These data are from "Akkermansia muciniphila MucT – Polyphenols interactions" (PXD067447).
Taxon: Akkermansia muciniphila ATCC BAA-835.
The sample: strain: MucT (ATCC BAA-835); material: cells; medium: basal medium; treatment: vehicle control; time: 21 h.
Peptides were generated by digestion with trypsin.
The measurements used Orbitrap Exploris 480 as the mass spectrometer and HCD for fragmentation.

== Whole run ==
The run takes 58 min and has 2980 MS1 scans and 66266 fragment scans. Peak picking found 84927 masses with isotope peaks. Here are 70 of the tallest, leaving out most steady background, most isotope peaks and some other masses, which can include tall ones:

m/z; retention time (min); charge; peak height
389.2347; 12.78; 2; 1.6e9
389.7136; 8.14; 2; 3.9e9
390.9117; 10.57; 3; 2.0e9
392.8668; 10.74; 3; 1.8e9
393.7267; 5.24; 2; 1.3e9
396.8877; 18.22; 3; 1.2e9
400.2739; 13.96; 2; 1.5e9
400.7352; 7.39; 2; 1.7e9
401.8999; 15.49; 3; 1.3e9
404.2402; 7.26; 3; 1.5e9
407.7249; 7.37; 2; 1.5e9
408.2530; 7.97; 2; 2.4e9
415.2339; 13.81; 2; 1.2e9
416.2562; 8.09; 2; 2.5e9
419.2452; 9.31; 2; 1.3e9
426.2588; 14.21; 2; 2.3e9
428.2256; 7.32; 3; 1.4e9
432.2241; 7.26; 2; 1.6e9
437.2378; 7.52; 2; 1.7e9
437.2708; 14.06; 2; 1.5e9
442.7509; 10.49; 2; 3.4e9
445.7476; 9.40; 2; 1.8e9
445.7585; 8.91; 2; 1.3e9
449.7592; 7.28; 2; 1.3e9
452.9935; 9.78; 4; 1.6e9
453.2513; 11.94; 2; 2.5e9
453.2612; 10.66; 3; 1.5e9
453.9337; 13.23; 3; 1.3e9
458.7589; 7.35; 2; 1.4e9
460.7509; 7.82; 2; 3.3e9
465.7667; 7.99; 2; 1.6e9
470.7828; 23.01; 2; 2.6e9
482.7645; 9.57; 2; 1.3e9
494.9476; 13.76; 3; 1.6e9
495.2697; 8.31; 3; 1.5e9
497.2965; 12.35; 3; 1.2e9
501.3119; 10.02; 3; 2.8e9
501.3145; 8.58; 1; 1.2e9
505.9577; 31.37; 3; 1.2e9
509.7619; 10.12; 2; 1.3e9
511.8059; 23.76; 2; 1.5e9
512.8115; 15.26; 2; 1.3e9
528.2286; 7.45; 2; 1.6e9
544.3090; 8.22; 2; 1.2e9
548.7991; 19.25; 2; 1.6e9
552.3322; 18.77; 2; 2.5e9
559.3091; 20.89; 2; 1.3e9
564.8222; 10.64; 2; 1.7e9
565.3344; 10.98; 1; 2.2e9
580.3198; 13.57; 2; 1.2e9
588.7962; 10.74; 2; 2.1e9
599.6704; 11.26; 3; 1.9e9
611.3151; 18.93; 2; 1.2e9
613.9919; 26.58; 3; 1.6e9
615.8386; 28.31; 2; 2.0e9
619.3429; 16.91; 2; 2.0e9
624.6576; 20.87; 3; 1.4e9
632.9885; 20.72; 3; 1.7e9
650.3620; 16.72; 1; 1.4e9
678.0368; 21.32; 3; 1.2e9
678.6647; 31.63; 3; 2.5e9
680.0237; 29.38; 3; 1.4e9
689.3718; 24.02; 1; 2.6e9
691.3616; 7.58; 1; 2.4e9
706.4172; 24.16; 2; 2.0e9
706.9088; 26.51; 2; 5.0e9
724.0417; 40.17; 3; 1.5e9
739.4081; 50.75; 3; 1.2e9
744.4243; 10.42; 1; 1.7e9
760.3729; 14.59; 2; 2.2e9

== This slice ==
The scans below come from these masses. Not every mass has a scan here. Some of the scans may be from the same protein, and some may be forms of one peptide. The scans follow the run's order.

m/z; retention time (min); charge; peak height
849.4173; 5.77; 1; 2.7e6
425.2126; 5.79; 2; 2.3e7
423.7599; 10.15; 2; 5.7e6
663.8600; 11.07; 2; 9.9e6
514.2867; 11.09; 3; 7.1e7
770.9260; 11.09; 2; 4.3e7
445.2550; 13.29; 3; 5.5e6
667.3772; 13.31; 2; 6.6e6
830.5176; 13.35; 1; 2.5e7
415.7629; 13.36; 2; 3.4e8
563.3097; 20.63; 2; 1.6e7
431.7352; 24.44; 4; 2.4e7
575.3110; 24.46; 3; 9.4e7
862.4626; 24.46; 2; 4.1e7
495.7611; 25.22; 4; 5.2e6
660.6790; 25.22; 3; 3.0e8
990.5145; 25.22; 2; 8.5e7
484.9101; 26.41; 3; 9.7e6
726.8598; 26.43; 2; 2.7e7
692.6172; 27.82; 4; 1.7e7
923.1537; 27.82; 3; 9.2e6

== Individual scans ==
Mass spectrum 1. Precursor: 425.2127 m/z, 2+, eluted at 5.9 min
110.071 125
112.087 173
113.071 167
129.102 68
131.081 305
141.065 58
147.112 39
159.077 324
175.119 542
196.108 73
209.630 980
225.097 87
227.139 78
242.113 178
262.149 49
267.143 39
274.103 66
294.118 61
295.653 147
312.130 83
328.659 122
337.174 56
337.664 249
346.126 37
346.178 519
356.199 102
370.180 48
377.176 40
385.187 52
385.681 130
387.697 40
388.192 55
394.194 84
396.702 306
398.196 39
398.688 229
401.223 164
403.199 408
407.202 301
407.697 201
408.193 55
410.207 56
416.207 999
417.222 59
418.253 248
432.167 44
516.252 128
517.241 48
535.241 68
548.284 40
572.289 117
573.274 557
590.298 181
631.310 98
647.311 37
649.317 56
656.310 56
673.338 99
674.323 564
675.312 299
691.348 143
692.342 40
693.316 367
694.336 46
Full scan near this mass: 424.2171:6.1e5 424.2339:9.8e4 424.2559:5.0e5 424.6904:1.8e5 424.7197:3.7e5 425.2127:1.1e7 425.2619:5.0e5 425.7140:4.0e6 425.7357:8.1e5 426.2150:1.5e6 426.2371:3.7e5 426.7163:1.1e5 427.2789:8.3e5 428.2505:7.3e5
Fragment matches: 175.12 y1 | 418.25 y3 | 267.14 y4^2+ | 590.30 y5 | 295.65 y5^2+ | 691.35 y6 | 346.18 y6^2+ | 396.70 y7^2+ | 159.08 b2 | 432.17 b5 | 675.31 b7 | 401.22 y3-NH3 | 516.25 y4-NH3 | 572.29 y5-H2O | 573.27 y5-NH3 | 673.34 y6-H2O | 674.32 y6-NH3 | 337.17 y6-H2O^2+ | 337.66 y6-NH3^2+ | 387.70 y7-H2O^2+ | 388.19 y7-NH3^2+ | 141.07 b2-H2O | 242.11 b3-H2O | 131.08 a2 | 647.31 a7 | 416.21 precursor-H2O^2+ | 274.10 TGD internal | 112.09 imm(R-NH3)
Match: GTTGDSRR
Estimated confidence: 0.99
Competing matches: n/a

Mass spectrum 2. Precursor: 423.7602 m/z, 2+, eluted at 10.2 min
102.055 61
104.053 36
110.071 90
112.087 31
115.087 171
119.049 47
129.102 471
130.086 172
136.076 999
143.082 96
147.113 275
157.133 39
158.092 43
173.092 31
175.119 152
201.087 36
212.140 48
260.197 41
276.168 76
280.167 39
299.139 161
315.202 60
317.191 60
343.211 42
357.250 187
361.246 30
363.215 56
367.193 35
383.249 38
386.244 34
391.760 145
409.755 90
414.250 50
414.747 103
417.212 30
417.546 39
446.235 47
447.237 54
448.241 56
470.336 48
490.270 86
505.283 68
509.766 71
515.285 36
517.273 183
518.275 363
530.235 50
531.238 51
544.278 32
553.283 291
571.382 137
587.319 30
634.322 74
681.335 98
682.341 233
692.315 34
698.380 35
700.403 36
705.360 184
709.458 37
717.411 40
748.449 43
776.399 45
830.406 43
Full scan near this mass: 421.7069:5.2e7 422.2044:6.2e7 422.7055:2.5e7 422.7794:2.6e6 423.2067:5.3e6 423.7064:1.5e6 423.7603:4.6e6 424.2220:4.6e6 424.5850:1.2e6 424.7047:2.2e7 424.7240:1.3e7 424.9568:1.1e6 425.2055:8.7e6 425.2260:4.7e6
Fragment matches: 147.11 y1 | 260.20 y2 | 357.25 y3 | 470.34 y4 | 571.38 y5 | 490.27 b4 | 587.32 b5 | 700.40 b6 | 129.10 y1-H2O | 130.09 y1-NH3 | 212.14 b2-CH4SO | 391.76 precursor-CH4SO^2+ | 104.05 imm(M)
Match: M[+15.9949]KTLPLK
Estimated confidence: 0.99
Competing matches: n/a

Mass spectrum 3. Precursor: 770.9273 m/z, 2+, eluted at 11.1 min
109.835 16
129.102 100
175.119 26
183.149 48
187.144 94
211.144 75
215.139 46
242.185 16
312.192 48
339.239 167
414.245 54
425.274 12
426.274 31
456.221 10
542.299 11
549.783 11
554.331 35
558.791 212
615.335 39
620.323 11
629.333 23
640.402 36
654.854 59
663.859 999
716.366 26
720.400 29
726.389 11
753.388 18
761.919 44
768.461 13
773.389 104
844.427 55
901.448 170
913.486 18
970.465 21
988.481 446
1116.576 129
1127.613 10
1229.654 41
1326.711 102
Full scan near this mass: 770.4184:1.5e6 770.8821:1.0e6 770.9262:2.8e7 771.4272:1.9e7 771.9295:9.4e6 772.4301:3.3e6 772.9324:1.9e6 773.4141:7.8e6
Fragment matches: 175.12 y1 | 414.25 y4 | 542.30 y5 | 629.33 y6 | 716.37 y7 | 773.39 y8 | 844.43 y9 | 901.45 y10 | 988.48 y11 | 1116.58 y12 | 558.79 y12^2+ | 1229.65 y13 | 615.34 y13^2+ | 1326.71 y14 | 663.86 y14^2+ | 720.40 y15^2+ | 215.14 b2 | 312.19 b3 | 425.27 b4 | 640.40 b6 | 768.46 b8 | 1127.61 b12 | 970.47 y11-H2O | 549.78 y12-H2O^2+ | 654.85 y14-H2O^2+ | 187.14 a2 | 761.92 precursor-H2O^2+ | 183.15 LP-CO internal | 211.14 LP internal | 242.19 LK internal | 339.24 PLK internal | 426.27 PLKS internal | 554.33 PLKSGA internal
Match: TLPLKSGAGSSQPAAR
Estimated confidence: 0.99
Competing matches: n/a

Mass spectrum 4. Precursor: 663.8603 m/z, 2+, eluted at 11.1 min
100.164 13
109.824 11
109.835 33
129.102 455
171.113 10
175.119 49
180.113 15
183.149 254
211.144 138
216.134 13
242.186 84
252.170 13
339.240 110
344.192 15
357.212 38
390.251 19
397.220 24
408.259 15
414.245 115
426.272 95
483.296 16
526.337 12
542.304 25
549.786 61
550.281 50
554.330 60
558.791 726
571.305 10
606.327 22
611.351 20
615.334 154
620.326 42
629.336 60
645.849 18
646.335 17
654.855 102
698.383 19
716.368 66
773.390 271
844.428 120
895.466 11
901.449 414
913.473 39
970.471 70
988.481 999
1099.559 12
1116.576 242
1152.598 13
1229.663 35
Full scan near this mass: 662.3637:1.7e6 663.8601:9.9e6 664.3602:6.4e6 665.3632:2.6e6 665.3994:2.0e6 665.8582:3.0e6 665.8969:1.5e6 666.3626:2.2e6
Relative to scan 3, this peptide measures about 214.13 Da lighter. The two peak together, so the shorter may have broken off the longer in the ion source. The peaks in common include that scan's y8, y9, y10, y11, y12, y12^2+, y13 and y13^2+. Moved by the same mass: that scan's b4 to 211.14 (b2 here), b6 to 426.27 (b4 here), b8 to 554.33 (b6 here), b12 to 913.47 (b10 here).
Fragment matches: 175.12 y1 | 414.25 y4 | 542.30 y5 | 629.34 y6 | 716.37 y7 | 773.39 y8 | 844.43 y9 | 901.45 y10 | 988.48 y11 | 1116.58 y12 | 558.79 y12^2+ | 1229.66 y13 | 615.33 y13^2+ | 211.14 b2 | 339.24 b3 | 426.27 b4 | 483.30 b5 | 554.33 b6 | 611.35 b7 | 698.38 b8 | 913.47 b10 | 1152.60 b13 | 397.22 y4-NH3 | 970.47 y11-H2O | 1099.56 y12-NH3 | 549.79 y12-H2O^2+ | 550.28 y12-NH3^2+ | 606.33 y13-H2O^2+ | 408.26 b4-H2O | 895.47 b10-H2O | 183.15 a2 | 526.34 a6 | 654.86 precursor-H2O^2+ | 216.13 KS internal | 242.19 LK internal | 344.19 KSGA internal
Match: PLKSGAGSSQPAAR
Estimated confidence: 0.99
Competing matches: n/a

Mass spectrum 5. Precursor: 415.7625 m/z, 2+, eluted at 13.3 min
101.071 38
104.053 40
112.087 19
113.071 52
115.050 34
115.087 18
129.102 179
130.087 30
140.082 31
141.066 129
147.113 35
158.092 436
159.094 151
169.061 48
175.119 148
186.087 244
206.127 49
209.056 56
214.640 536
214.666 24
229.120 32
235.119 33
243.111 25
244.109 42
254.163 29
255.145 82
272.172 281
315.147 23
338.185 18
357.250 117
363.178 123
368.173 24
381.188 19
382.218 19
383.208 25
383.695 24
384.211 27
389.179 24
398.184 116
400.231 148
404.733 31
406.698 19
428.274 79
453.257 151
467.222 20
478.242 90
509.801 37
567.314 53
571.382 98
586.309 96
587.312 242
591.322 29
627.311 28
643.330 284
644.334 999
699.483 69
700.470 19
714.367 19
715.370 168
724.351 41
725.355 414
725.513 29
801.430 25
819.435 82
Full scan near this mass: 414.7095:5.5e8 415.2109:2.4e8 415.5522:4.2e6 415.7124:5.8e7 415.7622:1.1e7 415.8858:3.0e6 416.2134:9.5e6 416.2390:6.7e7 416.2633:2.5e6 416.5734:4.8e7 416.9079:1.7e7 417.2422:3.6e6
Against scan 2, this peptide measures about 16.00 Da lighter. The peaks in common include scan 2's y1, y3 and y5.
Fragment matches: 147.11 y1 | 357.25 y3 | 571.38 y5 | 699.48 y6 | 129.10 y1-H2O | 130.09 y1-NH3 | 104.05 imm(M)
Match: MKTLPLK
Estimated confidence: 0.90
Competing matches: n/a
Probably mixed in: NAGWQPR, charge 2, m/z 414.71; its peaks: 175.12 y1 | 186.09 b2 | 243.11 b3 | 272.17 y2 | 400.23 y3 | 586.31 y4 | 643.33 y5 | 714.37 y6

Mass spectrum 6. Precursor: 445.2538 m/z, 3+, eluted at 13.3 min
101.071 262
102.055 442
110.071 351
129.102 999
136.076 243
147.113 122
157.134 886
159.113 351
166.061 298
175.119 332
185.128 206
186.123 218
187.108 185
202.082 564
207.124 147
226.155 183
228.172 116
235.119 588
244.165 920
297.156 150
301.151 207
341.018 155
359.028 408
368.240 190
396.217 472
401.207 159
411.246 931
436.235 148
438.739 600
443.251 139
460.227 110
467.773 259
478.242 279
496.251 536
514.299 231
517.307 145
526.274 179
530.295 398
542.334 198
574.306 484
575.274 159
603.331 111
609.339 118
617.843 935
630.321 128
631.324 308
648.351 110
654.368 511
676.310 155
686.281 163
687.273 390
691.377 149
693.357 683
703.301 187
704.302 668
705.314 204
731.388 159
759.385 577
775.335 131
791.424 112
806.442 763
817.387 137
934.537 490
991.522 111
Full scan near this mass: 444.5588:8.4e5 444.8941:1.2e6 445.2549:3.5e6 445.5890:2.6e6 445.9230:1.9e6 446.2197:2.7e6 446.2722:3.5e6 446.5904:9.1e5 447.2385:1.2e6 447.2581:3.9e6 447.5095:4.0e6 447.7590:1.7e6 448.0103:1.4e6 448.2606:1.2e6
Fragment matches: 147.11 y1 | 244.17 y2 | 530.30 y5 | 693.36 y6 | 806.44 y7 | 934.54 y8 | 467.77 y8^2+ | 517.31 y9^2+ | 617.84 y11^2+ | 187.11 b2 | 301.15 b3 | 129.10 y1-H2O | 226.16 y2-H2O | 159.11 a2 | 297.16 AQP internal | 101.07 imm(Q) | 136.08 imm(Y)
Match: VSNVKLYSAQPK
Estimated confidence: 0.99
Competing matches: n/a

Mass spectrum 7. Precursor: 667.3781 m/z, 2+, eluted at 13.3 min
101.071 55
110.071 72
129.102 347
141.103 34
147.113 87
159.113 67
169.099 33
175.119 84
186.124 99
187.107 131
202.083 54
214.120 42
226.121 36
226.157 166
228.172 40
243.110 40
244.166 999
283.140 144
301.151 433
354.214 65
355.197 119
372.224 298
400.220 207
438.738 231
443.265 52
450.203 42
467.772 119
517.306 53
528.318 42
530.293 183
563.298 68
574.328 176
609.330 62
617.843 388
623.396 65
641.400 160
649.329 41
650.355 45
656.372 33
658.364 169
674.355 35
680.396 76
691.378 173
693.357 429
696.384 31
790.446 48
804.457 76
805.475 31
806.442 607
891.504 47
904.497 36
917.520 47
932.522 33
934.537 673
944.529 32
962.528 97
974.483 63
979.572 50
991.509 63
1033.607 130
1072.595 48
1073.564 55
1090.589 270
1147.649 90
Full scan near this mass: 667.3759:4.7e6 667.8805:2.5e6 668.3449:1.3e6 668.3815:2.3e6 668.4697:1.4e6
The same neutral mass as scan 6, at another charge and at about the same time. The peaks in common include that scan's y2, y5, y6, y7, y8, y8^2+, y9^2+ and y11^2+.
Fragment matches: 147.11 y1 | 244.17 y2 | 372.22 y3 | 443.27 y4 | 530.29 y5 | 693.36 y6 | 806.44 y7 | 934.54 y8 | 467.77 y8^2+ | 1033.61 y9 | 517.31 y9^2+ | 1147.65 y10 | 574.33 y10^2+ | 617.84 y11^2+ | 187.11 b2 | 301.15 b3 | 400.22 b4 | 528.32 b5 | 641.40 b6 | 804.46 b7 | 962.53 b9 | 1090.59 b10 | 129.10 y1-H2O | 226.16 y2-H2O | 354.21 y3-H2O | 355.20 y3-NH3 | 609.33 y11-NH3^2+ | 169.10 b2-H2O | 283.14 b3-H2O | 944.53 b9-H2O | 1073.56 b10-NH3 | 159.11 a2 | 186.12 NV-CO internal | 202.08 SN internal | 214.12 NV internal | 228.17 VK internal | 101.07 imm(Q)
Match: VSNVKLYSAQPK
Estimated confidence: 0.99
Competing matches: n/a

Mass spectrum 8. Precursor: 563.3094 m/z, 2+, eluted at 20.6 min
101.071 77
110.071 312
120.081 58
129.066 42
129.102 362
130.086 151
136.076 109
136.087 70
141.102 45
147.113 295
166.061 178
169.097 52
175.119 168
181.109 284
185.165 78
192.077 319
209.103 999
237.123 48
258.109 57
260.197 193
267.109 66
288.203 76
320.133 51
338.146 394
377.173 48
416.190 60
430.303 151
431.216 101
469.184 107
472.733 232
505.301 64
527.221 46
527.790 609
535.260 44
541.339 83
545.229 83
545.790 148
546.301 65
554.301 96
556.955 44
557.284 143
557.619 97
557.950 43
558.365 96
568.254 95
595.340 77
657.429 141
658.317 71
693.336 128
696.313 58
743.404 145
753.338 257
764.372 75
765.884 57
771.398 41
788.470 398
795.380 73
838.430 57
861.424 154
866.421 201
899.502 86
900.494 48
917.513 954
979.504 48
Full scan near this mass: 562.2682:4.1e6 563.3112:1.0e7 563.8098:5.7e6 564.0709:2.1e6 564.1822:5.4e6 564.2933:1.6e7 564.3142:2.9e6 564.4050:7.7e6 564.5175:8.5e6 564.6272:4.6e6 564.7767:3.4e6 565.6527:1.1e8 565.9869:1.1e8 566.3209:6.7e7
Fragment matches: 147.11 y1 | 260.20 y2 | 430.30 y4 | 558.37 y5 | 657.43 y6 | 788.47 y7 | 917.51 y8 | 527.79 y9^2+ | 209.10 b2 | 338.15 b3 | 469.18 b4 | 568.25 b5 | 696.31 b6 | 753.34 b7 | 377.17 b7^2+ | 866.42 b8 | 979.50 b9 | 129.10 y1-H2O | 130.09 y1-NH3 | 541.34 y5-NH3 | 899.50 y8-H2O | 900.49 y8-NH3 | 320.13 b3-H2O | 181.11 a2 | 554.30 precursor-H2O^2+ | 267.11 HE internal | 101.07 imm(Q) | 110.07 imm(H)
Match: AHEMVQGLLK
Estimated confidence: 0.99
Competing matches: n/a

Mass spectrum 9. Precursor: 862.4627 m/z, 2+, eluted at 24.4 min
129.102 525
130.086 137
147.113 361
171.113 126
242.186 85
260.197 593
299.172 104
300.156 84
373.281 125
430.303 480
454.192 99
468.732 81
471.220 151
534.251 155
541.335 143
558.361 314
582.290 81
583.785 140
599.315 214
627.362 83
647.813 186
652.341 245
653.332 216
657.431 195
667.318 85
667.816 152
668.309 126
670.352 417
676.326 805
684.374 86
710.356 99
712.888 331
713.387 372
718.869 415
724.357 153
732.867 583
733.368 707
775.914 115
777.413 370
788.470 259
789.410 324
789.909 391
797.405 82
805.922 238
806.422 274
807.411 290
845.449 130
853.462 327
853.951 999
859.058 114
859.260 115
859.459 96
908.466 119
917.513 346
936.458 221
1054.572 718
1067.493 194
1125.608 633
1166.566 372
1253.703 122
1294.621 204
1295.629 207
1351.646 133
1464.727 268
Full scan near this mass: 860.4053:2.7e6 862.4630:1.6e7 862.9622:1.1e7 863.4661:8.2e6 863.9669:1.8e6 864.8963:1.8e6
Against scan 8, the neutral mass is about 598.31 Da heavier. Recurring here: scan 8's y1, y2, y4, y5, y6, y7 and y8. Shifted by that mass: scan 8's b2 to 807.41 (b8 here), b3 to 936.46 (b9 here), b4 to 1067.49 (b10 here), b5 to 1166.57 (b11 here), b6 to 1294.62 (b12 here).
Fragment matches: 147.11 y1 | 260.20 y2 | 373.28 y3 | 430.30 y4 | 558.36 y5 | 657.43 y6 | 788.47 y7 | 917.51 y8 | 1054.57 y9 | 1125.61 y10 | 1253.70 y11 | 684.37 y12^2+ | 712.89 y13^2+ | 777.41 y14^2+ | 805.92 y15^2+ | 171.11 b2 | 300.16 b3 | 471.22 b5 | 599.32 b6 | 670.35 b7 | 807.41 b8 | 936.46 b9 | 468.73 b9^2+ | 1067.49 b10 | 534.25 b10^2+ | 1166.57 b11 | 583.79 b11^2+ | 1294.62 b12 | 647.81 b12^2+ | 1351.65 b13 | 676.33 b13^2+ | 1464.73 b14 | 732.87 b14^2+ | 789.41 b15^2+ | 129.10 y1-H2O | 130.09 y1-NH3 | 242.19 y2-H2O | 541.34 y5-NH3 | 797.41 y15-NH3^2+ | 454.19 b5-NH3 | 582.29 b6-NH3 | 652.34 b7-H2O | 667.32 b13-H2O^2+ | 667.82 b13-NH3^2+ | 724.36 b14-NH3^2+ | 853.46 precursor-H2O^2+ | 853.95 precursor-NH3^2+ | 299.17 QGL internal | 713.39 y13^2+ M+1 | 733.37 b14^2+ M+1 | 789.91 b15^2+ M+1 | 806.42 y15^2+ M+1 | 1295.63 b12 M+1
Match: LGEGNKAHEMVQGLLK
Estimated confidence: 0.99
Competing matches: n/a

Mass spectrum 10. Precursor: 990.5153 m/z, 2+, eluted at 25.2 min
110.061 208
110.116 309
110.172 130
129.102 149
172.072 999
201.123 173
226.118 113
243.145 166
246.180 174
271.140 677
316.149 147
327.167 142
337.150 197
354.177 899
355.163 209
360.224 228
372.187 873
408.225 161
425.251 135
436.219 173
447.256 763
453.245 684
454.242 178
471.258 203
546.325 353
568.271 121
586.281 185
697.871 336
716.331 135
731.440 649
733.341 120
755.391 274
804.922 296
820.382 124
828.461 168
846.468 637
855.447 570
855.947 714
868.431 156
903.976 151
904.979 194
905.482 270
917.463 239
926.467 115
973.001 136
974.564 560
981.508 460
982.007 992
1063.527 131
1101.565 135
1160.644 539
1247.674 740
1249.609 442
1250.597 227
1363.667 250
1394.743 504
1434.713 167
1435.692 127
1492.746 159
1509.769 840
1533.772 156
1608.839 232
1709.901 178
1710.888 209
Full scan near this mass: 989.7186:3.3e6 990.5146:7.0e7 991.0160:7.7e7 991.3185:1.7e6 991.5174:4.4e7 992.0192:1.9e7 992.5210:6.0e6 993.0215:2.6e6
Fragment matches: 246.18 y2 | 360.22 y3 | 447.26 y4 | 546.33 y5 | 731.44 y7 | 846.47 y8 | 974.56 y9 | 1160.64 y10 | 1247.67 y11 | 1394.74 y12 | 697.87 y12^2+ | 1509.77 y13 | 755.39 y13^2+ | 1608.84 y14 | 804.92 y14^2+ | 1709.90 y15 | 855.45 y15^2+ | 904.98 y16^2+ | 172.07 b2 | 271.14 b3 | 372.19 b4 | 471.26 b5 | 586.28 b6 | 820.38 b8 | 1434.71 b13 | 1533.77 b14 | 917.46 b17^2+ | 129.10 y1-H2O | 828.46 y8-H2O | 1492.75 y13-NH3 | 354.18 b4-H2O | 355.16 b4-NH3 | 453.25 b5-H2O | 568.27 b6-H2O | 716.33 b7-NH3 | 243.15 a3 | 981.51 precursor-H2O^2+ | 982.01 precursor-NH3^2+ | 201.12 VT internal | 316.15 TVD internal | 855.95 y15^2+ M+1 | 905.48 y16^2+ M+1
Match: GNVTVDFSWKDGKVSNVK
Estimated confidence: 0.99
Competing matches: n/a

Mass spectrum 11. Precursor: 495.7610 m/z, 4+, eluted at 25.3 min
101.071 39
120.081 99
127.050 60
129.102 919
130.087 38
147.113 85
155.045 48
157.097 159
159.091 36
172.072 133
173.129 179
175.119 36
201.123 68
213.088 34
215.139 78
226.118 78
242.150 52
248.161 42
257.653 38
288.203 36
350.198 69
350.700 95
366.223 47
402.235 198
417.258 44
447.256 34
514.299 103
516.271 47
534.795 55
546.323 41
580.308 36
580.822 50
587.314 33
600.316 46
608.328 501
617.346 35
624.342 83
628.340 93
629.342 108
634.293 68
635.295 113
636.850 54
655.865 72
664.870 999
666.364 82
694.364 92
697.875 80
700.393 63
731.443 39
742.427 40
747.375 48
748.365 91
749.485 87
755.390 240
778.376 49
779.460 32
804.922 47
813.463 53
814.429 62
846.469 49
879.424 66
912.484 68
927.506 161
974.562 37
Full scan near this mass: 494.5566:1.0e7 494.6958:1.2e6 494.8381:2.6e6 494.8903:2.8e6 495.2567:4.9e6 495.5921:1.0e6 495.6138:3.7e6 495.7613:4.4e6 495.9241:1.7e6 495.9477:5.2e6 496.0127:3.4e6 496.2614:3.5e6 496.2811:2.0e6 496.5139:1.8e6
The same neutral mass as scan 10, at another charge and at about the same time. Recurring here: that scan's y4, y5, y7, y8, y9, y12^2+, y13^2+ and y14^2+.
Fragment matches: 147.11 y1 | 447.26 y4 | 546.32 y5 | 731.44 y7 | 366.22 y7^2+ | 846.47 y8 | 974.56 y9 | 580.82 y10^2+ | 624.34 y11^2+ | 697.88 y12^2+ | 755.39 y13^2+ | 804.92 y14^2+ | 172.07 b2 | 129.10 y1-H2O | 130.09 y1-NH3 | 155.05 b2-NH3 | 120.08 imm(F) | 159.09 imm(W)
Match: GNVTVDFSWKDGKVSNVK
Estimated confidence: 0.99
Competing matches: n/a

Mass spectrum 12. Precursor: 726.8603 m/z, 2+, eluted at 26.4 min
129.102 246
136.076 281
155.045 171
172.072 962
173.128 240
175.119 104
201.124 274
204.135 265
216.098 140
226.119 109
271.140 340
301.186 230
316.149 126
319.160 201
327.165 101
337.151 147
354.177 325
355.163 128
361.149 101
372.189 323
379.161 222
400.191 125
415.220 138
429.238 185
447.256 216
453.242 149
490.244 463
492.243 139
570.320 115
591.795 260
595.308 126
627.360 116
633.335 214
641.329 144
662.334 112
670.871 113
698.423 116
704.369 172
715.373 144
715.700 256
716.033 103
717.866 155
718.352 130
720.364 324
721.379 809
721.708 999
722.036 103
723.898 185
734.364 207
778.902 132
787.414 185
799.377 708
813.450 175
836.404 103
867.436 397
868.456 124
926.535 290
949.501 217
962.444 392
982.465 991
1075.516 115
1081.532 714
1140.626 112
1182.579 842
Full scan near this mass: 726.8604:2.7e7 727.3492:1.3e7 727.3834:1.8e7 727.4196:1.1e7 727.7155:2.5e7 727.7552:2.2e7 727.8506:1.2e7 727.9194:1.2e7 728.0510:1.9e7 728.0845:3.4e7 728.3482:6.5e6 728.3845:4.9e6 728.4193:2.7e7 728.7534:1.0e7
Relative to scan 11, this peptide measures about 527.31 Da lighter. The peaks in common include that scan's b2. Moved by the same mass: scan 11's y7 to 204.14 (y2 here), y8 to 319.16 (y3 here), y9 to 447.26 (y4 here).
Fragment matches: 204.14 y2 | 319.16 y3 | 447.26 y4 | 633.34 y5 | 720.36 y6 | 867.44 y7 | 982.47 y8 | 1081.53 y9 | 1182.58 y10 | 591.80 y10^2+ | 641.33 y11^2+ | 172.07 b2 | 271.14 b3 | 372.19 b4 | 129.10 y1-H2O | 155.05 b2-NH3 | 354.18 b4-H2O | 355.16 b4-NH3 | 453.24 b5-H2O | 718.35 precursor-NH3^2+ | 173.13 VT-CO internal | 201.12 VT internal | 316.15 TVD internal | 415.22 VTVD internal
Match: GNVTVDFSWKDGK
Estimated confidence: 0.99
Competing matches: n/a
Probably mixed in: NTYIYPPDPSMR, charge 2, m/z 727.34; its peaks: 175.12 y1 | 216.10 b2 | 379.16 b3 | 490.24 y4 | 492.24 b4 | 799.38 y7 | 962.44 y8

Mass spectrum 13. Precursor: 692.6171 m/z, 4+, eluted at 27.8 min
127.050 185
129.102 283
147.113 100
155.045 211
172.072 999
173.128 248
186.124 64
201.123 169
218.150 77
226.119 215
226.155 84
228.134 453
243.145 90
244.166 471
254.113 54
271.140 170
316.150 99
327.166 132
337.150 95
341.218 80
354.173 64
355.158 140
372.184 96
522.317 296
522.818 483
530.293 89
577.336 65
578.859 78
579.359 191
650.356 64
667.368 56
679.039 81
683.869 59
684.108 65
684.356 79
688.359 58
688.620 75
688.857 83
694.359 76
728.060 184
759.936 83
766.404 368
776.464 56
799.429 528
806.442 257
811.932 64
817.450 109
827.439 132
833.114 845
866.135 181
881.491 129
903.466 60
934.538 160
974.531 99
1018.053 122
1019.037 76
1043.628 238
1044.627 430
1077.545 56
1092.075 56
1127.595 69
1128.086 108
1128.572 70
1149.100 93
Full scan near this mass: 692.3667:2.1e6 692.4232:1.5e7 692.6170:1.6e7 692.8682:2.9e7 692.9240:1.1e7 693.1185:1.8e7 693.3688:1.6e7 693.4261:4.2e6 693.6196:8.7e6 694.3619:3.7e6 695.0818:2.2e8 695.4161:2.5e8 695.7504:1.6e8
Relative to scan 10, this peptide measures about 787.42 Da heavier. Shared peaks include scan 10's b2, b3 and b4. Moved by the same mass, divided by the ion's charge: that scan's y13^2+ to 1149.10 (y20^2+ here).
Fragment matches: 147.11 y1 | 244.17 y2 | 530.29 y5 | 806.44 y7 | 934.54 y8 | 759.94 y14^2+ | 817.45 y15^2+ | 881.49 y16^2+ | 974.53 y17^2+ | 1018.05 y18^2+ | 679.04 y18^3+ | 728.06 y19^3+ | 1149.10 y20^2+ | 766.40 y20^3+ | 799.43 y21^3+ | 833.11 y22^3+ | 866.14 y23^3+ | 172.07 b2 | 271.14 b3 | 372.18 b4 | 129.10 y1-H2O | 226.16 y2-H2O | 155.05 b2-NH3 | 254.11 b3-NH3 | 355.16 b4-NH3 | 243.15 a3 | 688.36 precursor-NH3^4+ | 173.13 VT-CO internal | 186.12 GK internal | 201.12 VT internal | 226.12 QP internal | 316.15 TVD internal
Match: GNVTVDFSWKDGKVSNVKLYSAQPK
Estimated confidence: 0.99
Competing matches: n/a
Probably mixed in: LNLPGIKAPVYAK, charge 2, m/z 692.42; its peaks: 218.15 y2 | 228.13 b2 | 341.22 b3 | 577.34 y5 | 776.46 y7 | 1043.63 y10

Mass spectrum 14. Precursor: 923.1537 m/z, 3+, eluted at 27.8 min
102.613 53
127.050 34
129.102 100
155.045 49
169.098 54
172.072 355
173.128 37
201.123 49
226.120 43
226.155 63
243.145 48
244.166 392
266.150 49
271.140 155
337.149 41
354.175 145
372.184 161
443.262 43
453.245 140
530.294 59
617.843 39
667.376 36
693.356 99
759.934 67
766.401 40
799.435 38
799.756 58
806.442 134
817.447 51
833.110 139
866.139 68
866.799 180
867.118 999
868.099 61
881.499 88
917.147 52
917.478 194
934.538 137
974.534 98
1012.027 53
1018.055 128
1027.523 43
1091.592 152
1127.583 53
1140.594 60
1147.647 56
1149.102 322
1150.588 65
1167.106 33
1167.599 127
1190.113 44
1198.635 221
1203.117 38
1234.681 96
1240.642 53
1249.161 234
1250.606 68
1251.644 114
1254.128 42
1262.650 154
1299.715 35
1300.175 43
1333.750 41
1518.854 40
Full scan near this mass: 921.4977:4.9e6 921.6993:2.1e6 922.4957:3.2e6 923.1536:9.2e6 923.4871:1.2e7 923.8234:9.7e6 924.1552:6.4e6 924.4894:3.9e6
The same neutral mass as scan 13, in a different charge state and at about the same time. Recurring here: scan 13's y8, y14^2+, y15^2+, y16^2+, y17^2+, y18^2+, y20^2+ and y22^3+.
Fragment matches: 244.17 y2 | 443.26 y4 | 530.29 y5 | 693.36 y6 | 806.44 y7 | 934.54 y8 | 1147.65 y10 | 1234.68 y11 | 617.84 y11^2+ | 1333.75 y12 | 667.38 y12^2+ | 1518.85 y14 | 759.93 y14^2+ | 817.45 y15^2+ | 881.50 y16^2+ | 974.53 y17^2+ | 1018.06 y18^2+ | 1091.59 y19^2+ | 1149.10 y20^2+ | 1249.16 y22^2+ | 833.11 y22^3+ | 172.07 b2 | 271.14 b3 | 372.18 b4 | 1262.65 b23^2+ | 129.10 y1-H2O | 226.16 y2-H2O | 1140.59 y20-NH3^2+ | 1240.64 y22-NH3^2+ | 155.05 b2-NH3 | 354.18 b4-H2O | 453.25 b5-H2O | 1190.11 b22-NH3^2+ | 1254.13 b23-NH3^2+ | 243.15 a3 | 917.15 precursor-H2O^3+ | 173.13 VT-CO internal | 201.12 VT internal | 226.12 QP internal
Match: GNVTVDFSWKDGKVSNVKLYSAQPK
Estimated confidence: 0.99
Competing matches: n/a

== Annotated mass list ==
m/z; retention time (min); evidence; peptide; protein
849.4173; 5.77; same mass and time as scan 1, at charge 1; GTTGDSRR; Glycosyl hydrolase (B2UR61)
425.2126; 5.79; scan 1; GTTGDSRR; Glycosyl hydrolase (B2UR61)
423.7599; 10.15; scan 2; M[+15.9949]KTLPLK; Glycosyl hydrolase (B2UR61)
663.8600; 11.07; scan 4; PLKSGAGSSQPAAR; Glycosyl hydrolase (B2UR61)
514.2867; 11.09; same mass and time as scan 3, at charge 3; TLPLKSGAGSSQPAAR; Glycosyl hydrolase (B2UR61)
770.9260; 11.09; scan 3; TLPLKSGAGSSQPAAR; Glycosyl hydrolase (B2UR61)
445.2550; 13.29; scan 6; VSNVKLYSAQPK; Glycosyl hydrolase (B2UR61)
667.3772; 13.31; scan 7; VSNVKLYSAQPK; Glycosyl hydrolase (B2UR61)
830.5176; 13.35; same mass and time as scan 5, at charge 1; MKTLPLK; Glycosyl hydrolase (B2UR61)
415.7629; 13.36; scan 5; MKTLPLK; Glycosyl hydrolase (B2UR61)
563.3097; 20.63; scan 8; AHEMVQGLLK; Glycosyl hydrolase (B2UR61)
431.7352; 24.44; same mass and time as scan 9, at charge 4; LGEGNKAHEMVQGLLK; Glycosyl hydrolase (B2UR61)
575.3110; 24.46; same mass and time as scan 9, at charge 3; LGEGNKAHEMVQGLLK; Glycosyl hydrolase (B2UR61)
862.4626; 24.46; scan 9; LGEGNKAHEMVQGLLK; Glycosyl hydrolase (B2UR61)
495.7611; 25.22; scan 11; GNVTVDFSWKDGKVSNVK; Glycosyl hydrolase (B2UR61)
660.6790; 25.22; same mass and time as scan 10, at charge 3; GNVTVDFSWKDGKVSNVK; Glycosyl hydrolase (B2UR61)
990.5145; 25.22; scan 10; GNVTVDFSWKDGKVSNVK; Glycosyl hydrolase (B2UR61)
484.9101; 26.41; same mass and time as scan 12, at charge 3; GNVTVDFSWKDGK; Glycosyl hydrolase (B2UR61)
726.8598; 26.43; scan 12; GNVTVDFSWKDGK; Glycosyl hydrolase (B2UR61)
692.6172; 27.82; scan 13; GNVTVDFSWKDGKVSNVKLYSAQPK; Glycosyl hydrolase (B2UR61)
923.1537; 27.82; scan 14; GNVTVDFSWKDGKVSNVKLYSAQPK; Glycosyl hydrolase (B2UR61)

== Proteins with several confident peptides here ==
- Scans 1, 2, 3, 4, 5, 6, 7, 8, 9, 10, 11, 12, 13 and 14: 10 peptides of Glycosyl hydrolase (Amuc_1120, B2UR61). These scans cover residues 646-653, 667-682, 742-766 and 779-796 of its 796 residues.